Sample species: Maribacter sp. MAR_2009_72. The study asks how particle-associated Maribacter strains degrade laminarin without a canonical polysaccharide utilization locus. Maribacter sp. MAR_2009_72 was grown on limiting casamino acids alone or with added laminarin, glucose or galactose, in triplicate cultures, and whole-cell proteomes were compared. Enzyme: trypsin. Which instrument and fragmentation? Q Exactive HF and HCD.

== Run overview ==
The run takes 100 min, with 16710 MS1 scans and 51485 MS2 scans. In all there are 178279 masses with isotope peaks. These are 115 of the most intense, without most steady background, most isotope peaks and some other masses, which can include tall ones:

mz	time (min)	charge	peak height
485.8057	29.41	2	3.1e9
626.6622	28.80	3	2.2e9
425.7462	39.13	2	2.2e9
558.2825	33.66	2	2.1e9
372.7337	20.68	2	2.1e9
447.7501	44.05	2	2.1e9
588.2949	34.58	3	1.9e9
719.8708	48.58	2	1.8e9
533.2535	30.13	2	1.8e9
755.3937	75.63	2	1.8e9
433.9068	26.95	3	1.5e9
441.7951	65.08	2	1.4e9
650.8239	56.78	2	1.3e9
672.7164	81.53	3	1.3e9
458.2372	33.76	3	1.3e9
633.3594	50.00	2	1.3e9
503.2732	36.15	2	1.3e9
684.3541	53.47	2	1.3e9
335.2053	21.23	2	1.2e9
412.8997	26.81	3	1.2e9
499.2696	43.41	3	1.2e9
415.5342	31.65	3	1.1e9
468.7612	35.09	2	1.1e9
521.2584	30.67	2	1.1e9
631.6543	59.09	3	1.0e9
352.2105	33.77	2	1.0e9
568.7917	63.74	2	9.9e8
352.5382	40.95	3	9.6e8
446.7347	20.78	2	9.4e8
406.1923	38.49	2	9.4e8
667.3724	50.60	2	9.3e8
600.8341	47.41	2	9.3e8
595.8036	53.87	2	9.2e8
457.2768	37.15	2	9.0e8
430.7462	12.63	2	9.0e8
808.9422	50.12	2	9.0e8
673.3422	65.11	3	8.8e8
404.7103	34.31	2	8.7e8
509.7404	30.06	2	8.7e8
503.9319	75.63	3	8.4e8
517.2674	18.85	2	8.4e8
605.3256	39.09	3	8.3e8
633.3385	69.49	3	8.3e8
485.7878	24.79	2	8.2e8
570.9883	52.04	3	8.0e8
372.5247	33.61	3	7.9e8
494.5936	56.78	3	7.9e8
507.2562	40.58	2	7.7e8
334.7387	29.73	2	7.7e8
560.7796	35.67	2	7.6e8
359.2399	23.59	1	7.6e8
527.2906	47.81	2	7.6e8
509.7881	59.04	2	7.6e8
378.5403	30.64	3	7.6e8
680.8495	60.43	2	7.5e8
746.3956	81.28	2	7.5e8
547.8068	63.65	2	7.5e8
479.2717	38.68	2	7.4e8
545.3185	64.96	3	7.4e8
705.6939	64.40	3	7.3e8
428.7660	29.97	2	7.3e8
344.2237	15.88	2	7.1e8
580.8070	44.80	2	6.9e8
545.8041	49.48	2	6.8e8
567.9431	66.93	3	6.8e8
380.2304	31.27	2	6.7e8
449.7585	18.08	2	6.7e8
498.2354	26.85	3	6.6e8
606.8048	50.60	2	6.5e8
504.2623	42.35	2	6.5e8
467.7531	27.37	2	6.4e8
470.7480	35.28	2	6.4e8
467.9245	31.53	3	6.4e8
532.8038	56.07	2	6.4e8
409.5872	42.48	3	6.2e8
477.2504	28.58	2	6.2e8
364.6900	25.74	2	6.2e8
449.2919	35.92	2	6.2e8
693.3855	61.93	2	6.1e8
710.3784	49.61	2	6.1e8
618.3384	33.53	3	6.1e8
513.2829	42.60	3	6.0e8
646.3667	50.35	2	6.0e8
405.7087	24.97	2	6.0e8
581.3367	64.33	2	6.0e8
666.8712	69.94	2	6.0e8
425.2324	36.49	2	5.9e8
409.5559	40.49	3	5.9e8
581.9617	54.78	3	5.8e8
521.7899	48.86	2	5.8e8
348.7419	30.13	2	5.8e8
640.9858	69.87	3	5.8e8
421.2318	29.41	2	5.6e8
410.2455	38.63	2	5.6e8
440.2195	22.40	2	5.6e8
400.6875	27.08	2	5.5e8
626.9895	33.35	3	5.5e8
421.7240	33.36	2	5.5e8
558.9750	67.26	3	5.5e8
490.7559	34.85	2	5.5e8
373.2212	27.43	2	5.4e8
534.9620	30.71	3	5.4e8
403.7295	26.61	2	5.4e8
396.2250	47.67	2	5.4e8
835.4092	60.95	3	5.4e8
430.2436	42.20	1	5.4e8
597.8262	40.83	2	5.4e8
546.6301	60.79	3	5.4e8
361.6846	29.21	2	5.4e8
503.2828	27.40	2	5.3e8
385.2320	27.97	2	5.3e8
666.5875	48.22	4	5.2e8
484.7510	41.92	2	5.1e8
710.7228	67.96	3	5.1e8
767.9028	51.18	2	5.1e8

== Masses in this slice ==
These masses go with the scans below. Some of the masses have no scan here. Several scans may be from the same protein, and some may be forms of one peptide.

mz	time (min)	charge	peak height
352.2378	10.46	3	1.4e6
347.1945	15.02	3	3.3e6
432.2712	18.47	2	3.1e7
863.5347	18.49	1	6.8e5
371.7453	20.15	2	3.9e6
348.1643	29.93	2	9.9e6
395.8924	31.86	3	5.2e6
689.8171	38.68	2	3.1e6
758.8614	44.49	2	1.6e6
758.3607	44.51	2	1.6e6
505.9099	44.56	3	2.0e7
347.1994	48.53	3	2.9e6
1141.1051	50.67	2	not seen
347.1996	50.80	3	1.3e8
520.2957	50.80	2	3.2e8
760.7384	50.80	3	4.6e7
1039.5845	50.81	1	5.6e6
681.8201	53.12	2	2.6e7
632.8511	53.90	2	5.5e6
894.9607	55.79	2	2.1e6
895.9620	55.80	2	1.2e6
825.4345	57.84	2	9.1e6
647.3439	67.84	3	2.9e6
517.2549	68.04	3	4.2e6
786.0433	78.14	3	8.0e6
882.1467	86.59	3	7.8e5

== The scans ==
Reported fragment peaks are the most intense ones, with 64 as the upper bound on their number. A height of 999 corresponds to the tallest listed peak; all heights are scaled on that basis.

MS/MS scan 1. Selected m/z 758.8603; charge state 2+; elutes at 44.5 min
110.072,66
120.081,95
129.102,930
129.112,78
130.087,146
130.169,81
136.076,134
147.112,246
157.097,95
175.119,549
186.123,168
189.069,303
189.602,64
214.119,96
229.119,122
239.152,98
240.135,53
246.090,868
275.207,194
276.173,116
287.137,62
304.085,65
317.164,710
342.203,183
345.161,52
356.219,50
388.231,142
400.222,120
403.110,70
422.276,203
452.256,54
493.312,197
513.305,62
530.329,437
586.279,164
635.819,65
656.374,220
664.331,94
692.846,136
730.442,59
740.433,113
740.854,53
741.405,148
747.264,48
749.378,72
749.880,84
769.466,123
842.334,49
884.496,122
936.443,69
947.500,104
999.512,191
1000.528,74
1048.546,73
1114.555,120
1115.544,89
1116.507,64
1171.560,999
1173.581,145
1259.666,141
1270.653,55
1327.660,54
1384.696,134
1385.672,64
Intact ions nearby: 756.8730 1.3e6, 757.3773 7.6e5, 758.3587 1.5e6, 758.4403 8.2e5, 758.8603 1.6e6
Best hit: MGGVGDDDIYAFKK at M+1 (confidence 0.99)
Fragment matches: y10 1171.560 | y1-H2O 129.102 | b3 246.090 | a4 317.164 | b2 189.069 | y1 147.112 | y5 656.374 | y3 422.276 | y4 493.312 | y2 275.207 | y8 999.512 | y10++ 586.279 | y1-NH3 130.087 | y13++ 692.846 | y13 1384.696 | Y immonium 136.076 | y6 769.466 | y7 884.496 | int(DI) 229.119 | y9 1114.555 | int(FK) 276.173 | int(GGV) 214.119 | F immonium 120.081 | int(GV) 157.097 | y12++ 664.331 | int(GDDD) 403.110 | y11++ 635.819 | y11 1270.653 | y12 1327.660 | b4 345.161 | b9-H2O 842.334 | b8 747.264

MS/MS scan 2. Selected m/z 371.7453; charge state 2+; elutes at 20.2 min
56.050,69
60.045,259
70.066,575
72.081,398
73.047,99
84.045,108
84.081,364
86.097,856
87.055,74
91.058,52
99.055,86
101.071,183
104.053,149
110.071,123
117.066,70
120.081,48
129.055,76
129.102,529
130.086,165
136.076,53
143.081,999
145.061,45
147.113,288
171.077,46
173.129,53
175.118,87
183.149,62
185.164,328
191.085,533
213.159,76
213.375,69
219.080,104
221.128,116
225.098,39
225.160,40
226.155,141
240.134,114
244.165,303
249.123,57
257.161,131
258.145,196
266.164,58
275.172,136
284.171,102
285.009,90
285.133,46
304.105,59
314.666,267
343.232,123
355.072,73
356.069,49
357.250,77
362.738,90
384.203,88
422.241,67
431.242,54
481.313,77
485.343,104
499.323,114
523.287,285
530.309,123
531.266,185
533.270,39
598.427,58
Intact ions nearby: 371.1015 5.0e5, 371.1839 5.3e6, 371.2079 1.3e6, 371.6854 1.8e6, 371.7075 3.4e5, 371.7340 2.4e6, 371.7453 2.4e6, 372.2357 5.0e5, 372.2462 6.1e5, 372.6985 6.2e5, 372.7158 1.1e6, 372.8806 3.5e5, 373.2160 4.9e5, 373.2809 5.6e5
Best hit: none found

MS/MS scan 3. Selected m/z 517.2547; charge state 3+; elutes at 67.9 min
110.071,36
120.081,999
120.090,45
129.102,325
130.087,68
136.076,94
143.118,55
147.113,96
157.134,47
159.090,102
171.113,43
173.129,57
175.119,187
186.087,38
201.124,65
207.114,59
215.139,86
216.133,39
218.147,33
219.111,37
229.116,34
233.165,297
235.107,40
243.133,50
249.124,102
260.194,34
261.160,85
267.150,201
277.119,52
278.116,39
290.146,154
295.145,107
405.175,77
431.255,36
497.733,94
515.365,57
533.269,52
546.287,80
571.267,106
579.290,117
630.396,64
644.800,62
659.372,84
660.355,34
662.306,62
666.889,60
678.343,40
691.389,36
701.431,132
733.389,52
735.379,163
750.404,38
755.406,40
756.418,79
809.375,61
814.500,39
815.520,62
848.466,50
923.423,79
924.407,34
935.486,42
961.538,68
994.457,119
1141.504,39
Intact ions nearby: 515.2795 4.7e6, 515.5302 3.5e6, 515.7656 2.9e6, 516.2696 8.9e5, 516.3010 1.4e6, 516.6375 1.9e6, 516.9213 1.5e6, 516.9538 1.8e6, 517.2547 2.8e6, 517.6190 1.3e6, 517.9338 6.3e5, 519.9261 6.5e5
Best hit: LFFFANFEKDDR at M+1 (confidence 0.99)
Fragment matches: F immonium 120.081 | a2 233.165 | int(FF-CO) 267.150 | y1 175.119 | y2 290.146 | y8 994.457 | int(FF) 295.145 | y9++ 571.267 | int(FE-CO) 249.124 | y8++ 497.733 | b2 261.160 | y7 923.423 | y3 405.175 | y5 662.306 | y10++ 644.800 | y6 809.375 | int(FE) 277.119 | y4 533.269 | int(AN) 186.087 | int(FA) 219.111

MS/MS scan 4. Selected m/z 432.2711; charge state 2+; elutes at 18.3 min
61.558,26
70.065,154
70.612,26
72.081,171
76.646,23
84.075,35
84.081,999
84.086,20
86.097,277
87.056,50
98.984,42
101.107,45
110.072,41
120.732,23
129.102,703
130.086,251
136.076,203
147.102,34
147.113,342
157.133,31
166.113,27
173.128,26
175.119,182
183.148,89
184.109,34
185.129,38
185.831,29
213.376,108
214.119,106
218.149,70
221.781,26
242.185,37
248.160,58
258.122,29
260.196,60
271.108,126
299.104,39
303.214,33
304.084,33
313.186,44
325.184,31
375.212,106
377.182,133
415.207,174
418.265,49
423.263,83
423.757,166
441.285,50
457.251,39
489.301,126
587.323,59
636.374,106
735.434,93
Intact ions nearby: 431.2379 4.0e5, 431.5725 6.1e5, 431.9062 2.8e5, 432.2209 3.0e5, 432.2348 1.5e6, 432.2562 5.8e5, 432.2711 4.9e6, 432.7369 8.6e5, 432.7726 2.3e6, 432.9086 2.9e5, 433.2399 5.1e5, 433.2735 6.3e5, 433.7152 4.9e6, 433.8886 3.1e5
Best hit: KVNVYLK (confidence 0.95)
Fragment matches: K-NH3 immonium 84.081 | y1-H2O 129.102 | y1 147.113 | L/I immonium 86.097 | y1-NH3 130.086 | Y immonium 136.076 | V immonium 72.081 | precursor-NH3++ 423.757 | int(NVY) 377.182 | y5 636.374 | y6 735.434 | y3 423.263 | y2 260.196 | b5-NH3 587.323 | N immonium 87.056 | b4 441.285 | a1 101.107 | int(VNV) 313.186 | y2-H2O 242.185 | b3-NH3 325.184

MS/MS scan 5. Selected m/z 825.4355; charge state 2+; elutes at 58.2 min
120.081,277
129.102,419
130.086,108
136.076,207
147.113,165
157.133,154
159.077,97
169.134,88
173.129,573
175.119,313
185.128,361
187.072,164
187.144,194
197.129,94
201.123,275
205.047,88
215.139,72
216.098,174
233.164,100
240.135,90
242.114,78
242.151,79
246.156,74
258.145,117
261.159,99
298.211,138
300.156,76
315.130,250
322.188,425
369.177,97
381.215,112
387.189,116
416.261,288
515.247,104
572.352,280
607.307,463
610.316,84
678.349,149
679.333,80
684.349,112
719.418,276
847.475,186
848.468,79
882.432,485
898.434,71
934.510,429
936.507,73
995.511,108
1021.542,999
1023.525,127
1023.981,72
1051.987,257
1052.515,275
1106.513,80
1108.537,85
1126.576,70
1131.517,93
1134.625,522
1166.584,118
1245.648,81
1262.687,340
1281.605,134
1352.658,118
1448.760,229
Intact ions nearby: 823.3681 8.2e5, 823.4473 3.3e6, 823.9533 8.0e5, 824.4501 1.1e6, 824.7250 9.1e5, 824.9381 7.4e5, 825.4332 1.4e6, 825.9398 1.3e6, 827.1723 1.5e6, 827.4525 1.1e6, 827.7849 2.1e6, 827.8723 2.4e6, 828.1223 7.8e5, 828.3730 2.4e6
Best hit: IALADNGIGFAPEYAK (confidence 0.90)
Fragment matches: y8 882.432 | y5 607.307 | y1-H2O 129.102 | b2 185.128 | F immonium 120.081 | y2-NH3 201.123 | Y immonium 136.076 | y1 147.113 | a2 157.133 | y6 678.349 | b3 298.211 | y12 1281.605 | y13 1352.658 | y11 1166.584 | y3 381.215 | y1-NH3 130.086 | y9 995.511 | int(LAD) 300.156
Probably mixed in: TVGEQLSSQFGVGLAR, 2+, precursor 824.94. Ions: y1 175.119 | y2 246.156 | b3 258.145 | b4 387.189 | y4 416.261 | b5 515.247 | y6 572.352 | y7 719.418 | y8 847.475 | y9 934.510 | y10 1021.542 | y11 1134.625 | y12 1262.687

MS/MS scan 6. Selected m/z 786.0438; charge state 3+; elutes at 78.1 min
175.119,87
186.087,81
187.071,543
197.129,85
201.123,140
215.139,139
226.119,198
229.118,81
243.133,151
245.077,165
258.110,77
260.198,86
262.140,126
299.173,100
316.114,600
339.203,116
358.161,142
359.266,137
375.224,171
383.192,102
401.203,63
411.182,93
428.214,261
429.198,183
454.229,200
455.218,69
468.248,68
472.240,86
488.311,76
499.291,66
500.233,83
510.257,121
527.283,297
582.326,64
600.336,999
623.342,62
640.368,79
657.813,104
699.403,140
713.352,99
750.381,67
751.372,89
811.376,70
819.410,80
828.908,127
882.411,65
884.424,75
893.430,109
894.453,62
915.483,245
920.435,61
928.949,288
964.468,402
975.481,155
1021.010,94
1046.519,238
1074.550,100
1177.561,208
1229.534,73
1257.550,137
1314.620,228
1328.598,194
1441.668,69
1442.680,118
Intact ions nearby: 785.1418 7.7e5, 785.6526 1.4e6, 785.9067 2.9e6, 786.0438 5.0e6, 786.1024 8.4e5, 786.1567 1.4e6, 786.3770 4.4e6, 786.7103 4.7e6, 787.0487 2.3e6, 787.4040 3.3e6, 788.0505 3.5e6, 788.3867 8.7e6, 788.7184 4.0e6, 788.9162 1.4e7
Best hit: ADELAAETIQHMMSEVPQLDK (confidence 0.99)
Fragment matches: y5 600.336 | b3 316.114 | b2 187.071 | y17++ 964.468 | y16++ 928.949 | y8 915.483 | y9 1046.519 | y11 1314.620 | y10 1177.561 | int(EVPQ) 454.229 | int(PQ) 226.119 | b4 429.198 | y3 375.224 | int(DE) 245.077 | int(EL) 243.133 | int(DEL) 358.161 | y6 699.403 | int(EV-CO) 201.123 | int(TI) 215.139 | y14++ 828.908 | y2 262.140 | y12 1442.680 | int(PQL) 339.203 | y15++ 893.430 | y11++ 657.813 | y18++ 1021.010 | a5 472.240 | int(VP) 197.129 | b5 500.233 | int(EV) 229.118 | y15-H2O++ 884.424 | y5-H2O 582.326 | a4 401.203 | y16-NH3++ 920.435

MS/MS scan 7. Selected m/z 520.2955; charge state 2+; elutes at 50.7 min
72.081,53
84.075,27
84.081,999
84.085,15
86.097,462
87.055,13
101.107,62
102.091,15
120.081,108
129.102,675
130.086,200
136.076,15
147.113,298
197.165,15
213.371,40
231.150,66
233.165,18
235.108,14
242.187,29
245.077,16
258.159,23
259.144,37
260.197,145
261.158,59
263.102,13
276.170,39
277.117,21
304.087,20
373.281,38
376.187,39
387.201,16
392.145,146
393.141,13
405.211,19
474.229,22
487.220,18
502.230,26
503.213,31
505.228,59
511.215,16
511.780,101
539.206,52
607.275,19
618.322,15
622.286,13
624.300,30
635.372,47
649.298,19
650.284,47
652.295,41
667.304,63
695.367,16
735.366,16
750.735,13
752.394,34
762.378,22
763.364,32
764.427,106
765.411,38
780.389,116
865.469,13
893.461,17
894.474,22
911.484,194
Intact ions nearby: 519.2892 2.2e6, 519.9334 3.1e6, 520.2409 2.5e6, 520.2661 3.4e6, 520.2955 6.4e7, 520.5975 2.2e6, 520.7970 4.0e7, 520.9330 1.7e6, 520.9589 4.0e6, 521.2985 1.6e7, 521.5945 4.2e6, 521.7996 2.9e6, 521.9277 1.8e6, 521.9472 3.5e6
Best hit: KFEDFLIK (confidence 0.99)
Fragment matches: K-NH3 immonium 84.081 | y1-H2O 129.102 | L/I immonium 86.097 | y1 147.113 | y1-NH3 130.086 | y7 911.484 | int(FED) 392.145 | y2 260.197 | b6 780.389 | F immonium 120.081 | y6 764.427 | precursor-NH3++ 511.780 | b5 667.304 | a1 101.107 | int(EDFL) 505.228 | int(FL) 261.158 | y5 635.372 | b5-NH3 650.284 | b2 276.170 | int(DFL) 376.187 | y3 373.281 | b2-NH3 259.144 | a6 752.394 | b6-NH3 763.364 | b4-NH3 503.213 | y2-H2O 242.187 | b4-H2O 502.230 | b2-H2O 258.159 | y7-NH3 894.474 | b6-H2O 762.378 | int(FE) 277.117 | b3 405.211 | b5-H2O 649.298 | int(FL-CO) 233.165 | b7 893.461 | int(ED) 245.077 | b3-H2O 387.201 | int(DF-CO) 235.108 | int(DF) 263.102

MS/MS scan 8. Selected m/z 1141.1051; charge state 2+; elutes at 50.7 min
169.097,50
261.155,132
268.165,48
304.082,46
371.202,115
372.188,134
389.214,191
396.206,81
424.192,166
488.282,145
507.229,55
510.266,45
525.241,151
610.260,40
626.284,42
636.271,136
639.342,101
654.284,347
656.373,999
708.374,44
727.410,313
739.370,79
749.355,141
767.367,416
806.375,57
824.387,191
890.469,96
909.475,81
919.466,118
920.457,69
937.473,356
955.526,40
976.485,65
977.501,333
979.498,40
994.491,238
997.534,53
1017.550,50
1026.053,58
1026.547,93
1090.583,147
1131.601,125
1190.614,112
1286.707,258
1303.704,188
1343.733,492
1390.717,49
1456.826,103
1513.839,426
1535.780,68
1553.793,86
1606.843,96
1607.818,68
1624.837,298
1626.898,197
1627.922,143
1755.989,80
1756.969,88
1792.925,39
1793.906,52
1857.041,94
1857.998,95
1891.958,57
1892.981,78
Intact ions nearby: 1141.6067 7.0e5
Best hit: TQGHTEIGLGPVISYAPAVQNK at M+1 (confidence 0.99)
Fragment matches: y6 656.373 | y13 1343.733 | y15 1513.839 | b7 767.367 | b9 937.473 | b6 654.284 | y9 977.501 | y7 727.410 | b16 1624.837 | y12 1286.707 | b10 994.491 | y16 1626.898 | y3 389.214 | b8 824.387 | b13 1303.704 | b4 424.192 | b5 525.241 | y10 1090.583 | y4 488.282 | b7-H2O 749.355 | b6-H2O 636.271 | y3-NH3 372.188 | y2 261.155 | precursor-H2O++ 1131.601 | b9-H2O 919.466 | y3-H2O 371.202 | b12 1190.614 | y14 1456.826 | y6-NH3 639.342 | b16-H2O 1606.843 | y8 890.469 | y20++ iso1 1026.547 | b15 1553.793 | a9 909.475 | a7 739.370 | b9-NH3 920.457 | b15-H2O 1535.780 | b16-NH3 1607.818 | b10-H2O 976.485 | y20++ 1026.053 | b8-H2O 806.375 | b5-H2O 507.229 | y19++ 997.534 | y20-NH3++ 1017.550 | int(AP) 169.097 | b14 1390.717 | int(LGP) 268.165 | int(PAVQN) 510.266 | a6 626.284 | b18 1792.925

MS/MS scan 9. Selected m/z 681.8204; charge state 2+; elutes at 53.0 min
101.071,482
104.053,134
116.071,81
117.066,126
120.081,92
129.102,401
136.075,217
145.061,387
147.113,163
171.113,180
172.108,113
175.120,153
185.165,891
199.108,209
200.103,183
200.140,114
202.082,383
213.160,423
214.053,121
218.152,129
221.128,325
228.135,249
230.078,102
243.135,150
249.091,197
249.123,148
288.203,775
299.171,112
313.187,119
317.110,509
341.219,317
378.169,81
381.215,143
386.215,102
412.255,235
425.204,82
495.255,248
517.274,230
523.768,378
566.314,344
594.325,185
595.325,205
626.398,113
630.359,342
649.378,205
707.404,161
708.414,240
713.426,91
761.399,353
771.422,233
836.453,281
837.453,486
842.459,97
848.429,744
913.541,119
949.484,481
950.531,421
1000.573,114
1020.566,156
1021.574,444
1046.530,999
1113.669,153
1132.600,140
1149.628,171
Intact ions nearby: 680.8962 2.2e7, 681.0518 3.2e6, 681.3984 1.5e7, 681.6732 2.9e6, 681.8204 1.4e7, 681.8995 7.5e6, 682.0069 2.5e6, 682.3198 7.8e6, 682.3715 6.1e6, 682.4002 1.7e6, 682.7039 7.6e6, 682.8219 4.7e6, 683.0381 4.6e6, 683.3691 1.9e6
Best hit: SGGDPTSMINDLR (confidence 0.99)
Fragment matches: y9 1046.530 | y2 288.203 | y7 848.429 | b4 317.110 | y8 949.484 | b2 145.061 | b3 202.082 | y9++ 523.768 | y6 761.399 | y5 630.359 | y4 517.274 | y1 175.120 | M immonium 104.053 | a2 117.066 | int(GGD) 230.078

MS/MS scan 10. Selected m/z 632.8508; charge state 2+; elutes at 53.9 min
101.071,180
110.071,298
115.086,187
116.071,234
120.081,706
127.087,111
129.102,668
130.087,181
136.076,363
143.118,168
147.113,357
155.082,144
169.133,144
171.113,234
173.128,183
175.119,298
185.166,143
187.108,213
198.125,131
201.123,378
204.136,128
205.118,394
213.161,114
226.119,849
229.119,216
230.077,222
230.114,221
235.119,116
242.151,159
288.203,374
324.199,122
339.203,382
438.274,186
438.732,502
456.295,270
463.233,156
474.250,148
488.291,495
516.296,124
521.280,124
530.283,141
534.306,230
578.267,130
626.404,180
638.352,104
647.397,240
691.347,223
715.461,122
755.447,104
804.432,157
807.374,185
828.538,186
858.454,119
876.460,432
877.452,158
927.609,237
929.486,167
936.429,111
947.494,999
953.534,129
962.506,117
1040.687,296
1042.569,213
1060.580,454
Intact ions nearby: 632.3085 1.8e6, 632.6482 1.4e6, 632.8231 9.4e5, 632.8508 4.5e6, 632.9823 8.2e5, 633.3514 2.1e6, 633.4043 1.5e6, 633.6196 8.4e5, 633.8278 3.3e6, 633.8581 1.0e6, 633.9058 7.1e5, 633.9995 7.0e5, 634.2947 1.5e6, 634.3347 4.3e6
Best hit: HPVSILNDALVS (confidence 0.80)
Fragment matches: b9 947.494 | b8++ 438.732 | b10 1060.580 | b8 876.460 | y2 205.118 | H immonium 110.071 | b6 647.397 | b5 534.306 | b10-H2O 1042.569 | y2-H2O 187.108 | b9-H2O 929.486 | b9++ 474.250 | b5-H2O 516.296 | b6++ 324.199 | b8-H2O 858.454 | b2 235.119

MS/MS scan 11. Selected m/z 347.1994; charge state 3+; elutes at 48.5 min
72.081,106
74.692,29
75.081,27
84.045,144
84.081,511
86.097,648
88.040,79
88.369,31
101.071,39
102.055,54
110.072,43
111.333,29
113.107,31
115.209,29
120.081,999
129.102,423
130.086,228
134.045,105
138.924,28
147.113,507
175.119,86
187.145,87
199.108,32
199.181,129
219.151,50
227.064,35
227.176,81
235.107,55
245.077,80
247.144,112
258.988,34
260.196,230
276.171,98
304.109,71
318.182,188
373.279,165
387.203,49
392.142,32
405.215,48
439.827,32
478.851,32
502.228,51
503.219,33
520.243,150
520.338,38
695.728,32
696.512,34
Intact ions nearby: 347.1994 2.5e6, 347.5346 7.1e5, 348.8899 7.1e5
The same neutral mass as scan 7, in a different charge state, but 2 min earlier. Shared peaks include that scan's b2, b3, y1, y2 and y3.
Best hit: KFEDFLIK (confidence 0.99)
Fragment matches: F immonium 120.081 | L/I immonium 86.097 | K-NH3 immonium 84.081 | y1 147.113 | y1-H2O 129.102 | y2 260.196 | y1-NH3 130.086 | y3 373.279 | b4 520.243 | E-H2O immonium 84.045 | int(LI-CO) 199.181 | b2 276.171 | y3++ 187.145 | int(LI) 227.176 | int(ED) 245.077 | D immonium 88.040 | E immonium 102.055 | b4-H2O 502.228 | b3-H2O 387.203 | b3 405.215 | b4-NH3 503.219

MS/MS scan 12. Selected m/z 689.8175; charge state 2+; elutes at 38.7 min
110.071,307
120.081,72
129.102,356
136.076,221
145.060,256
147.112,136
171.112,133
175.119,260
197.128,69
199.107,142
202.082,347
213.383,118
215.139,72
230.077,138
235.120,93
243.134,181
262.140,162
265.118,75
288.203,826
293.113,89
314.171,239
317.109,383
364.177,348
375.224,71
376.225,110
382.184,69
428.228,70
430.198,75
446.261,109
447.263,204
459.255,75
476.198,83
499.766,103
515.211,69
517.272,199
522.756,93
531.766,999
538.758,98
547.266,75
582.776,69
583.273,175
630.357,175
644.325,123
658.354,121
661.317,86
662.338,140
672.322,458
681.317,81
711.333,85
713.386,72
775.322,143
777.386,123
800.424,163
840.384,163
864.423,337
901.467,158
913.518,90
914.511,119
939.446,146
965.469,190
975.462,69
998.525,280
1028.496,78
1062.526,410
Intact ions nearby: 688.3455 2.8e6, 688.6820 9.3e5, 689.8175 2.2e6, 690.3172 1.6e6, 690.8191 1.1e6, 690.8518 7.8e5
Relative to scan 9, the neutral mass is about 15.99 Da heavier. The peaks in common include scan 9's b2, b3, b4, y1, y2, y4 and y5. Moved by the same mass, divided by the ion's charge: that scan's y6 to 777.386, y7 to 864.423, y8 to 965.469, y9 to 1062.526, y9++ to 531.766.
Best hit: SGGDPTSM(ox)INDLR (confidence 0.99)
Fragment matches: y9++ 531.766 | y2 288.203 | y9 1062.526 | b4 317.109 | b3 202.082 | y7 864.423 | y9-CH4SO 998.525 | y1 175.119 | b2 145.060 | y4 517.272 | y8 965.469 | y5 630.357 | y7-CH4SO 800.424 | y8-CH4SO 901.467 | int(PT) 199.107 | int(ND) 230.077 | int(PT-CO) 171.112 | y6 777.386 | y9-CH4SO++ 499.766 | y9-H2O++ 522.756 | b6 515.211

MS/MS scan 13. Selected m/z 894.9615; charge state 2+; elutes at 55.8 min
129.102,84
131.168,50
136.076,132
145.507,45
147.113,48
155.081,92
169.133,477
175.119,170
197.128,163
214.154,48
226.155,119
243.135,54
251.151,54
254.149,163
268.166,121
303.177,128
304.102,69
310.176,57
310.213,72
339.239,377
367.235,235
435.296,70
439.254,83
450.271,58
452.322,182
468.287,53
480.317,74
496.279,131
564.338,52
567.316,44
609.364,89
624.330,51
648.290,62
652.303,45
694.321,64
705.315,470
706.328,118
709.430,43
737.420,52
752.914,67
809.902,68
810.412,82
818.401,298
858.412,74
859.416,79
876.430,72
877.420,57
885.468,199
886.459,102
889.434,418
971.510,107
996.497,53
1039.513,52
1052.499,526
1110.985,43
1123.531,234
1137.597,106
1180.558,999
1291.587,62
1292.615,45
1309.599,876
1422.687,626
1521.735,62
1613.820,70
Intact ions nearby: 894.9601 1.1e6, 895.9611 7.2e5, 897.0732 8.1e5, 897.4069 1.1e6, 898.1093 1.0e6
Best hit: LGPVLEGAYAIGSEEQR (confidence 0.99)
Fragment matches: y11 1180.558 | y12 1309.599 | y13 1422.687 | y9 1052.499 | int(PV-CO) 169.133 | y6 705.315 | y8 889.434 | a4 339.239 | y7 818.401 | b4 367.235 | y10 1123.531 | a5 452.322 | y1 175.119 | int(PV) 197.128 | int(GPV) 254.149 | Y immonium 136.076 | int(PVLEG) 496.279 | y2 303.177 | b3 268.166 | b10 971.510 | precursor-NH3++ 886.459 | int(GP) 155.081 | b6 609.364 | int(PVLE) 439.254 | b5 480.317 | int(PVL) 310.213 | y15++ 809.902 | y14 1521.735 | y12-H2O 1291.587 | y5 648.290 | int(LE) 243.135 | b8 737.420 | int(PVLEGA) 567.316

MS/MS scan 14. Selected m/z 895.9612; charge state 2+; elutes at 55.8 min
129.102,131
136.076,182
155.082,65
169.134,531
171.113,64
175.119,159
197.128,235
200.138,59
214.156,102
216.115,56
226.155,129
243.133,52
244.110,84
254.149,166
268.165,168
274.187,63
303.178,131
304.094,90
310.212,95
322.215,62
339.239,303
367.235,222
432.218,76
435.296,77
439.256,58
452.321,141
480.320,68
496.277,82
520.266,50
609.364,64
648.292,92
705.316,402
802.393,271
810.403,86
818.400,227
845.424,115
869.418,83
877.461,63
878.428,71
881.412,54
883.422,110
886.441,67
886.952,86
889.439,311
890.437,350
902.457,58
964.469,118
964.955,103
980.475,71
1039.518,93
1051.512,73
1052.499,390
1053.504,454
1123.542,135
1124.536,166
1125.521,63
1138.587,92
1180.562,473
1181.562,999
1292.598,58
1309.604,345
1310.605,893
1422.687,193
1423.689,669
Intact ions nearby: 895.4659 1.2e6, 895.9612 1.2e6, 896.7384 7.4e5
Best hit: LGPVLEGAYAIGSEEQR at M+2 (confidence 0.99)
Fragment matches: y11 iso1 1181.562 | y12 iso1 1310.605 | y13 iso1 1423.689 | y11 1180.562 | y9 iso1 1053.504 | y6 705.316 | y9 1052.499 | y8 iso1 890.437 | y12 1309.604 | y8 889.439 | a4 339.239 | y7 818.400 | b4 367.235 | y13 1422.687 | Y immonium 136.076 | b3 268.165 | y10 iso1 1124.536 | int(GPV) 254.149 | y1 175.119 | a5 452.321 | y10 1123.542 | y2 303.178 | int(PVL) 310.212 | y5 648.292 | int(PVLEG) 496.277 | y3 432.218 | b5 480.320 | precursor-NH3++ 886.441 | b6 609.364 | b2 171.113 | int(PVLE) 439.256

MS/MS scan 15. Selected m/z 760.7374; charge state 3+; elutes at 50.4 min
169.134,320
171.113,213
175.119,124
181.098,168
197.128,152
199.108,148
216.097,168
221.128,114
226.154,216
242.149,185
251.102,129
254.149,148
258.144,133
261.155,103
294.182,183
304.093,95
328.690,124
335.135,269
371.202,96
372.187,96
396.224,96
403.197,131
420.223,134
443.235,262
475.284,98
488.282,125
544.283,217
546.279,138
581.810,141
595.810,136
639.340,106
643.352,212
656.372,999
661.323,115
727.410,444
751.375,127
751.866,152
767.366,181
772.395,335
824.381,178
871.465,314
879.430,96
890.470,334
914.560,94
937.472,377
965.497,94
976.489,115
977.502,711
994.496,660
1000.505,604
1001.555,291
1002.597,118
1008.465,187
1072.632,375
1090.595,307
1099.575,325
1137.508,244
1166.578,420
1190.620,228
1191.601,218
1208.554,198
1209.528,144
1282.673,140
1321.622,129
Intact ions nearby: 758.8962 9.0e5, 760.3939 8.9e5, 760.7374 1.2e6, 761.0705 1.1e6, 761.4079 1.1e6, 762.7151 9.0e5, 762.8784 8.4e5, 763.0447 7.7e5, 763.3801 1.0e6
Best hit: TQGHTEIGLGPVISYAPAVQNK (confidence 0.99)
Fragment matches: y6 656.372 | y9 977.502 | b10 994.496 | y7 727.410 | b9 937.472 | y8 890.470 | y10 1090.595 | b12 1190.620 | b13-H2O++ 643.352 | b7 767.366 | b8 824.381 | int(GPV) 254.149 | b11++ 546.279 | b12++ 595.810 | int(YAPA) 403.197 | y4 488.282 | y6++ 328.690 | b10-H2O 976.489 | y6-NH3 639.340 | y2 261.155 | y3-NH3 372.187 | y3-H2O 371.202 | int(PAVQ) 396.224

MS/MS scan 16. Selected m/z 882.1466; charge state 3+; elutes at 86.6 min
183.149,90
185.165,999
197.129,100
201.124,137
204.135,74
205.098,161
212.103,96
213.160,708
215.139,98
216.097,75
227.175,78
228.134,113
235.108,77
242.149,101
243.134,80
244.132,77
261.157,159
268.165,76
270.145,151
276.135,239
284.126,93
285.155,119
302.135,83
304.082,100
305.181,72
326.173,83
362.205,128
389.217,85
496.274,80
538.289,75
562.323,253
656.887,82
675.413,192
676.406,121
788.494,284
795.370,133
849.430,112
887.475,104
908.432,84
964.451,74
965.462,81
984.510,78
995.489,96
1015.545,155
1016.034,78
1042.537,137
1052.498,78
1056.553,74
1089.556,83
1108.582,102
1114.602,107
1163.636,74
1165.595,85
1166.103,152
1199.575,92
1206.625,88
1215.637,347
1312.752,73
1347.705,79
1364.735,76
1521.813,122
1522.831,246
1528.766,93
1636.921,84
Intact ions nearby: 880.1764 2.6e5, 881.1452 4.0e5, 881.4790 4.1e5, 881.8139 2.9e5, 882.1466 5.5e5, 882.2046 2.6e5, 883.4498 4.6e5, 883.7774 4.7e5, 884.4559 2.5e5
Best hit: no peptide assigned

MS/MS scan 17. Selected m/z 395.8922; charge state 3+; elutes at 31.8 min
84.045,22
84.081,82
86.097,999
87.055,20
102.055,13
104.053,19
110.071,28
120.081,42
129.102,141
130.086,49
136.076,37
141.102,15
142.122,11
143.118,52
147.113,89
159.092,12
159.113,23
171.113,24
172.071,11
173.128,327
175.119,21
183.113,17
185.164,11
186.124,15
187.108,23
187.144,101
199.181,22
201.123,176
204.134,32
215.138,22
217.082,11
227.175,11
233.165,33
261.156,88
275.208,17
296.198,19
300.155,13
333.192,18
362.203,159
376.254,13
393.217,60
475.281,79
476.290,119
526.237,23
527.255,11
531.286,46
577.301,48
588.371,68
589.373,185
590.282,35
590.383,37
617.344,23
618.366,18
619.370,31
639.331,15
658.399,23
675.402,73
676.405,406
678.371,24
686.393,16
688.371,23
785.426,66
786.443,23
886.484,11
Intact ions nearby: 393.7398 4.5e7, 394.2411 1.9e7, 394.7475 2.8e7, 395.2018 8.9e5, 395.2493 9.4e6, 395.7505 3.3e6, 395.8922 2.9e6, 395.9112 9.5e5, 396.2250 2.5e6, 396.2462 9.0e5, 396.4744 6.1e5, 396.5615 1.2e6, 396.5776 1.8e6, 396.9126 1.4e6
Best hit: VSLTPAGHYLK (confidence 0.99)
Fragment matches: L/I immonium 86.097 | y1-H2O 129.102 | y1 147.113 | K-NH3 immonium 84.081 | y7 785.426 | y7++ 393.217 | y1-NH3 130.086 | Y immonium 136.076 | H immonium 110.071 | b2 187.108 | a2 159.113 | int(PAGHY) 526.237 | y6 688.371 | y5 617.344 | y8 886.484
Probably mixed in: ISIITGGK, 2+, precursor 394.75. Ions: b2 201.123 | y2 204.134 | y3 261.156 | y4 362.203 | y6 588.371 | y7 675.402

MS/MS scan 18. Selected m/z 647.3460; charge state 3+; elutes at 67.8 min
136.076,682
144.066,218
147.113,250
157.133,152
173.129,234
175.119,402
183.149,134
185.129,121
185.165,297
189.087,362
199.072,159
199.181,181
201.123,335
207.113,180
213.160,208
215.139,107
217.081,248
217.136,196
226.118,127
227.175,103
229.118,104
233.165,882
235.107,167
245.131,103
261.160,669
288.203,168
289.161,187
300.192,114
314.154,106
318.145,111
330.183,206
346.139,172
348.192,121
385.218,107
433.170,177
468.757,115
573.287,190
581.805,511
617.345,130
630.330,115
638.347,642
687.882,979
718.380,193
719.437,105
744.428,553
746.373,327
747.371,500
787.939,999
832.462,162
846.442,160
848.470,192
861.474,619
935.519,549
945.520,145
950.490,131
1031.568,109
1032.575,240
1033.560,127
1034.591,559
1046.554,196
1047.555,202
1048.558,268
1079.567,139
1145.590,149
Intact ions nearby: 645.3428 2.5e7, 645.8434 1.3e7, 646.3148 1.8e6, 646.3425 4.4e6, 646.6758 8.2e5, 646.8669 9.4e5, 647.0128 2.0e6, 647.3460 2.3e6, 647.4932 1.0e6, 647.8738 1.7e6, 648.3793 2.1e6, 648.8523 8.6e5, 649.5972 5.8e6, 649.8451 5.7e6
Best hit: DTFSLVLPERYPMITR at M+2 (confidence 0.50); alternatively DTFSLVLPERYPMLTR at M+2 (confidence 0.50)
Mass alone cannot separate the I and L versions.
Fragment matches (first sequence): y13++ 787.939 | y11++ 687.882 | Y immonium 136.076 | y10++ 638.347 | y14++ 861.474 | y12++ 744.428 | y9++ 581.805 | y1 175.119 | a2 189.087 | int(SL) 201.123 | int(LV-CO) 185.165 | b2 217.081 | int(SL-CO) 173.129 | int(LV) 213.160 | int(FSL-H2O) 330.183 | int(MI-CO) 217.136 | y9-NH3++ 573.287 | int(FS-CO) 207.113 | b4-H2O 433.170 | b3-H2O 346.139 | int(FS) 235.107 | b2-H2O 199.072 | y5 617.345 | int(FSL) 348.192 | y7++ 468.757 | int(SLV) 300.192 | int(IT) 215.139 | int(MI) 245.131

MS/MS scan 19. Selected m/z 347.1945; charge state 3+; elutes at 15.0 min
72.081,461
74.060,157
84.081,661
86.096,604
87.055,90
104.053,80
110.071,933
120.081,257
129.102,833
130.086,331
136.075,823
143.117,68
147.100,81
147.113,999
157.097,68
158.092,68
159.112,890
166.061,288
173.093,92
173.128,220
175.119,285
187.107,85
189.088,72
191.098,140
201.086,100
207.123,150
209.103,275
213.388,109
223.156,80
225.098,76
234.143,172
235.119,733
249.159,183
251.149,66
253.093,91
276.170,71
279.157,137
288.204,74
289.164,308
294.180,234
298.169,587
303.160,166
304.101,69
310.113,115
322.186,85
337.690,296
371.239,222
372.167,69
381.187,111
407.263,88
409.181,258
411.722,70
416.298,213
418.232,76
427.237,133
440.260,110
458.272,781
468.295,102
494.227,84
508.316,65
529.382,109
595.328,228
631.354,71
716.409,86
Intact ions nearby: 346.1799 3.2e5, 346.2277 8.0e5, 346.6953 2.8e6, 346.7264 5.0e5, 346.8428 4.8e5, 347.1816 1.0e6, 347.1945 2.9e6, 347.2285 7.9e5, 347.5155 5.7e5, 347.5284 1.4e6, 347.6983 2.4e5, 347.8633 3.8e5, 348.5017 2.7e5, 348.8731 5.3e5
Best hit: SVHAHTIFK (confidence 0.99)
Fragment matches: y1 147.113 | H immonium 110.071 | a2 159.112 | y1-H2O 129.102 | K-NH3 immonium 84.081 | L/I immonium 86.096 | V immonium 72.081 | y1-NH3 130.086 | F immonium 120.081 | y2 294.180 | y1++ 74.060 | y7++ 427.237 | y3 407.263 | y6 716.409 | b2 187.107 | y7-H2O++ 418.232 | y2-H2O 276.170 | y4 508.316
Probably mixed in: HDGVYAHIK, 3+, precursor 347.18. Ions: b2 253.093 | b3 310.113 | b4 409.181 | y4 468.295 | y5 631.354

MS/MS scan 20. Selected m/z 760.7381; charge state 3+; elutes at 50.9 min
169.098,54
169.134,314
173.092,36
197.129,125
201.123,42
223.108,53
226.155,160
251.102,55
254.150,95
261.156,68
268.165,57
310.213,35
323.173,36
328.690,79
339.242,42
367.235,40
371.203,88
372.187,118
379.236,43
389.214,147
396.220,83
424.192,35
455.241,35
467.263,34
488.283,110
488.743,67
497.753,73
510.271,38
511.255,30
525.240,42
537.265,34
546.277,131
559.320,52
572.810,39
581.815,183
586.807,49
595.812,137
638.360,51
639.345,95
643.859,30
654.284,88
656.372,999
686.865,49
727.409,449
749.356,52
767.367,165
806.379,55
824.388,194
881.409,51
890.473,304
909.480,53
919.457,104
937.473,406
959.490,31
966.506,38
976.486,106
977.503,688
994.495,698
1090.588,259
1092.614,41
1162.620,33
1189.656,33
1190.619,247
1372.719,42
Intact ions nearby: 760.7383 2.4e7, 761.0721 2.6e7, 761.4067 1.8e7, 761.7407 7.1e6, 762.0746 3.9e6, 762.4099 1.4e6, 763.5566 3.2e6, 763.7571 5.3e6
The same precursor as scan 15. Recurring here: scan 15's y2, y4, y6, y6++, y7, y8, y9 and y10.
Best hit: TQGHTEIGLGPVISYAPAVQNK (confidence 0.99)
Fragment matches: y6 656.372 | b10 994.495 | y9 977.503 | y7 727.409 | b9 937.473 | int(PV-CO) 169.134 | y8 890.473 | y10 1090.588 | b12 1190.619 | b8 824.388 | b7 767.367 | y3 389.214 | b12++ 595.812 | b11++ 546.277 | int(PV) 197.129 | y3-NH3 372.187 | y4 488.283 | b10-H2O 976.486 | b9-H2O 919.457 | y6-NH3 639.345 | int(GPV) 254.150 | y3-H2O 371.203 | b6 654.284 | y6++ 328.690 | b10++ 497.753 | y2 261.156 | b10-H2O++ 488.743 | int(LGP) 268.165 | b8-H2O 806.379 | int(SY) 251.102 | int(AP) 169.098 | a9 909.480 | int(SY-CO) 223.108 | y5 559.320 | b7-H2O 749.356 | b12-H2O++ 586.807 | b14-H2O++ 686.865 | b14-H2O 1372.719 | int(IS) 201.123 | b5 525.240 | int(LGPV) 367.235 | a10 966.506 | int(PAVQN) 510.271 | int(PVI) 310.213 | b4 424.192 | a12 1162.620 | y11 1189.656 | y9-H2O 959.490 | y12++ 643.859

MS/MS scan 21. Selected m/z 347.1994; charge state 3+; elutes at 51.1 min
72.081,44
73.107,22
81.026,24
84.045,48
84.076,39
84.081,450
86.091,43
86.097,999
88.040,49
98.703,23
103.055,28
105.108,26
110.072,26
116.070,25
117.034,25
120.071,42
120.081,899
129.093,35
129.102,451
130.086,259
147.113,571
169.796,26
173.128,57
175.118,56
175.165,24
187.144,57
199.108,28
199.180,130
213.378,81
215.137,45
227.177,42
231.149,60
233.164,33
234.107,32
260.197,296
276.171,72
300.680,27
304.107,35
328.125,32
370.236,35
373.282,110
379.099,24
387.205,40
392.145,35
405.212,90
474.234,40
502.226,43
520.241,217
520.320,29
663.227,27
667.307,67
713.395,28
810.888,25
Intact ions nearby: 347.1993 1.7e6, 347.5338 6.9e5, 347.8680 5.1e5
The same precursor as scan 11, but 3 min later. The peaks in common include that scan's b2, b3, b4, y1, y2, y3 and y3++.
Best hit: KFEDFLIK (confidence 0.99)
Fragment matches: L/I immonium 86.097 | F immonium 120.081 | y1 147.113 | y1-H2O 129.102 | K-NH3 immonium 84.081 | y2 260.197 | y1-NH3 130.086 | b4 520.241 | int(LI-CO) 199.180 | y3 373.282 | b3 405.212 | b2 276.171 | b5 667.307 | y3++ 187.144 | D immonium 88.040 | E-H2O immonium 84.045 | b4-H2O 502.226 | int(LI) 227.177 | b3-H2O 387.205 | int(FED) 392.145

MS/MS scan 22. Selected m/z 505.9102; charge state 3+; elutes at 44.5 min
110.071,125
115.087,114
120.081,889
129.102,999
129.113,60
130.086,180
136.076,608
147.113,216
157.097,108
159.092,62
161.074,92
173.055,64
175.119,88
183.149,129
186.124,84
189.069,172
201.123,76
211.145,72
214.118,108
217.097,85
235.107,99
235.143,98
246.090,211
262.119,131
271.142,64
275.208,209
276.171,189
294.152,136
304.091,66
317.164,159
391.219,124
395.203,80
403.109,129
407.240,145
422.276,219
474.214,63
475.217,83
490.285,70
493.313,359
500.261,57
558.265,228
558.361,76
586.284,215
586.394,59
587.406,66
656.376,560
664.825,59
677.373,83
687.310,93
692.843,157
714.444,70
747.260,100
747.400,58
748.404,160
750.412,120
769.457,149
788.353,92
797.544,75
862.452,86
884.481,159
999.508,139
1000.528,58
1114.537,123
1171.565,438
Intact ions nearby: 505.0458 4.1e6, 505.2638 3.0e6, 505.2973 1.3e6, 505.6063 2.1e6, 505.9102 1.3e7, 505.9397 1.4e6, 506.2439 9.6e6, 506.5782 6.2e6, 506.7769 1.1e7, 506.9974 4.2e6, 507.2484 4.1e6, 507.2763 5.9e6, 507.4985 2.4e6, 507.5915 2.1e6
Best hit: MGGVGDDDIYAFKK (confidence 0.99)
Fragment matches: y1-H2O 129.102 | F immonium 120.081 | Y immonium 136.076 | y5 656.376 | y10 1171.565 | y4 493.313 | y3 422.276 | y1 147.113 | y10++ 586.284 | b3 246.090 | y2 275.208 | int(FK) 276.171 | y1-NH3 130.086 | b2 189.069 | y7 884.481 | y13++ 692.843 | y6 769.457 | y8 999.508 | int(GDDD) 403.109 | y9 1114.537 | int(GV) 157.097 | int(GGV) 214.118 | b8 747.260 | int(YA) 235.107 | a2 161.074 | int(GD) 173.055 | int(GGVG) 271.142 | y8++ 500.261

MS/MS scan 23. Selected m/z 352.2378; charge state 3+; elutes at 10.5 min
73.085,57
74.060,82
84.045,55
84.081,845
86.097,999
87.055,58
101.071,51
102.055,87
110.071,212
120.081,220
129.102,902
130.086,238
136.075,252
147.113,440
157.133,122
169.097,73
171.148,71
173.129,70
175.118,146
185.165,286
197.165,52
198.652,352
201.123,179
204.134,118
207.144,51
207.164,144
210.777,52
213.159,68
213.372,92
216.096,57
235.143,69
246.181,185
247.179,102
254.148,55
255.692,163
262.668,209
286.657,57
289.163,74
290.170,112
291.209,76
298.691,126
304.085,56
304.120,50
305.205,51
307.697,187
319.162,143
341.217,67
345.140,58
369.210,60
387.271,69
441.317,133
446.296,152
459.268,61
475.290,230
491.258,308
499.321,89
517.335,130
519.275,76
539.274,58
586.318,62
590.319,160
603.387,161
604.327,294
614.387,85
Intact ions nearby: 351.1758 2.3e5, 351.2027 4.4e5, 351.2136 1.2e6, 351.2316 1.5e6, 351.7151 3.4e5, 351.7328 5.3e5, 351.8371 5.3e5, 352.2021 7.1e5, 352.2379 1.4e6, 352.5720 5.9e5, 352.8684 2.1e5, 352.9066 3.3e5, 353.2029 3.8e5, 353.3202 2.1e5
Best hit: KKAIPATVVK (confidence 0.99)
Fragment matches: L/I immonium 86.097 | b2++ 129.102 | K-NH3 immonium 84.081 | y1 147.113 | y1-NH3 130.086 | y6++ 307.697 | y2 246.181 | y4 446.296 | b4 441.317 | y5 517.335 | y6-H2O++ 298.691 | y5-H2O 499.321 | y6 614.387 | y1++ 74.060 | y3++ 173.129 | int(PATV) 369.210 | b6++ 305.205

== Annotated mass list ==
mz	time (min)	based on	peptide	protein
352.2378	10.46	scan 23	KKAIPATVVK	-
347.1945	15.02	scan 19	SVHAHTIFK	DNA-binding transcriptional regulator, LysR family (A0ABY0UU13)
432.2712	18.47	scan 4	KVNVYLK	-
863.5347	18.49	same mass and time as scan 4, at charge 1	KVNVYLK	-
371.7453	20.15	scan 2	unknown	-
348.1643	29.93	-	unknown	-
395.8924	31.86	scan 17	VSLTPAGHYLK	a variant or close relative of DNA-binding transcriptional regulator, LysR family (A0ABY0UU13)
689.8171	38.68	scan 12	SGGDPTSM(ox)INDLR	-
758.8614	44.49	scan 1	MGGVGDDDIYAFKK at M+1	-
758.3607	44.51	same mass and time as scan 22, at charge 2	MGGVGDDDIYAFKK	-
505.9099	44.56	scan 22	MGGVGDDDIYAFKK	-
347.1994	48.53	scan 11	KFEDFLIK	-
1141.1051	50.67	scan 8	TQGHTEIGLGPVISYAPAVQNK at M+1	-
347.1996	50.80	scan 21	KFEDFLIK	-
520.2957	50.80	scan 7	KFEDFLIK	-
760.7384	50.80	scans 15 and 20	TQGHTEIGLGPVISYAPAVQNK	-
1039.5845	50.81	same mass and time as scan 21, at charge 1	KFEDFLIK	-
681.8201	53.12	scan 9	SGGDPTSMINDLR	-
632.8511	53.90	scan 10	HPVSILNDALVS (uncertain)	-
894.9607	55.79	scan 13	LGPVLEGAYAIGSEEQR	-
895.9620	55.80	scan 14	LGPVLEGAYAIGSEEQR at M+2	-
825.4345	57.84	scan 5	IALADNGIGFAPEYAK	-
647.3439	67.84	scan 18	DTFSLVLPERYPMITR at M+2 (I or L uncertain)	DNA-binding transcriptional regulator, LysR family (A0ABY0UU13)
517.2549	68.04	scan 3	LFFFANFEKDDR at M+1	-
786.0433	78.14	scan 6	ADELAAETIQHMMSEVPQLDK	-
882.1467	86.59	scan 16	unknown	-

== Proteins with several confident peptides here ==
- Scans 17, 18 and 19: 3 peptides of DNA-binding transcriptional regulator, LysR family (SAMN05192545_2949, A0ABY0UU13, Maribacter dokdonensis) or of its close relatives.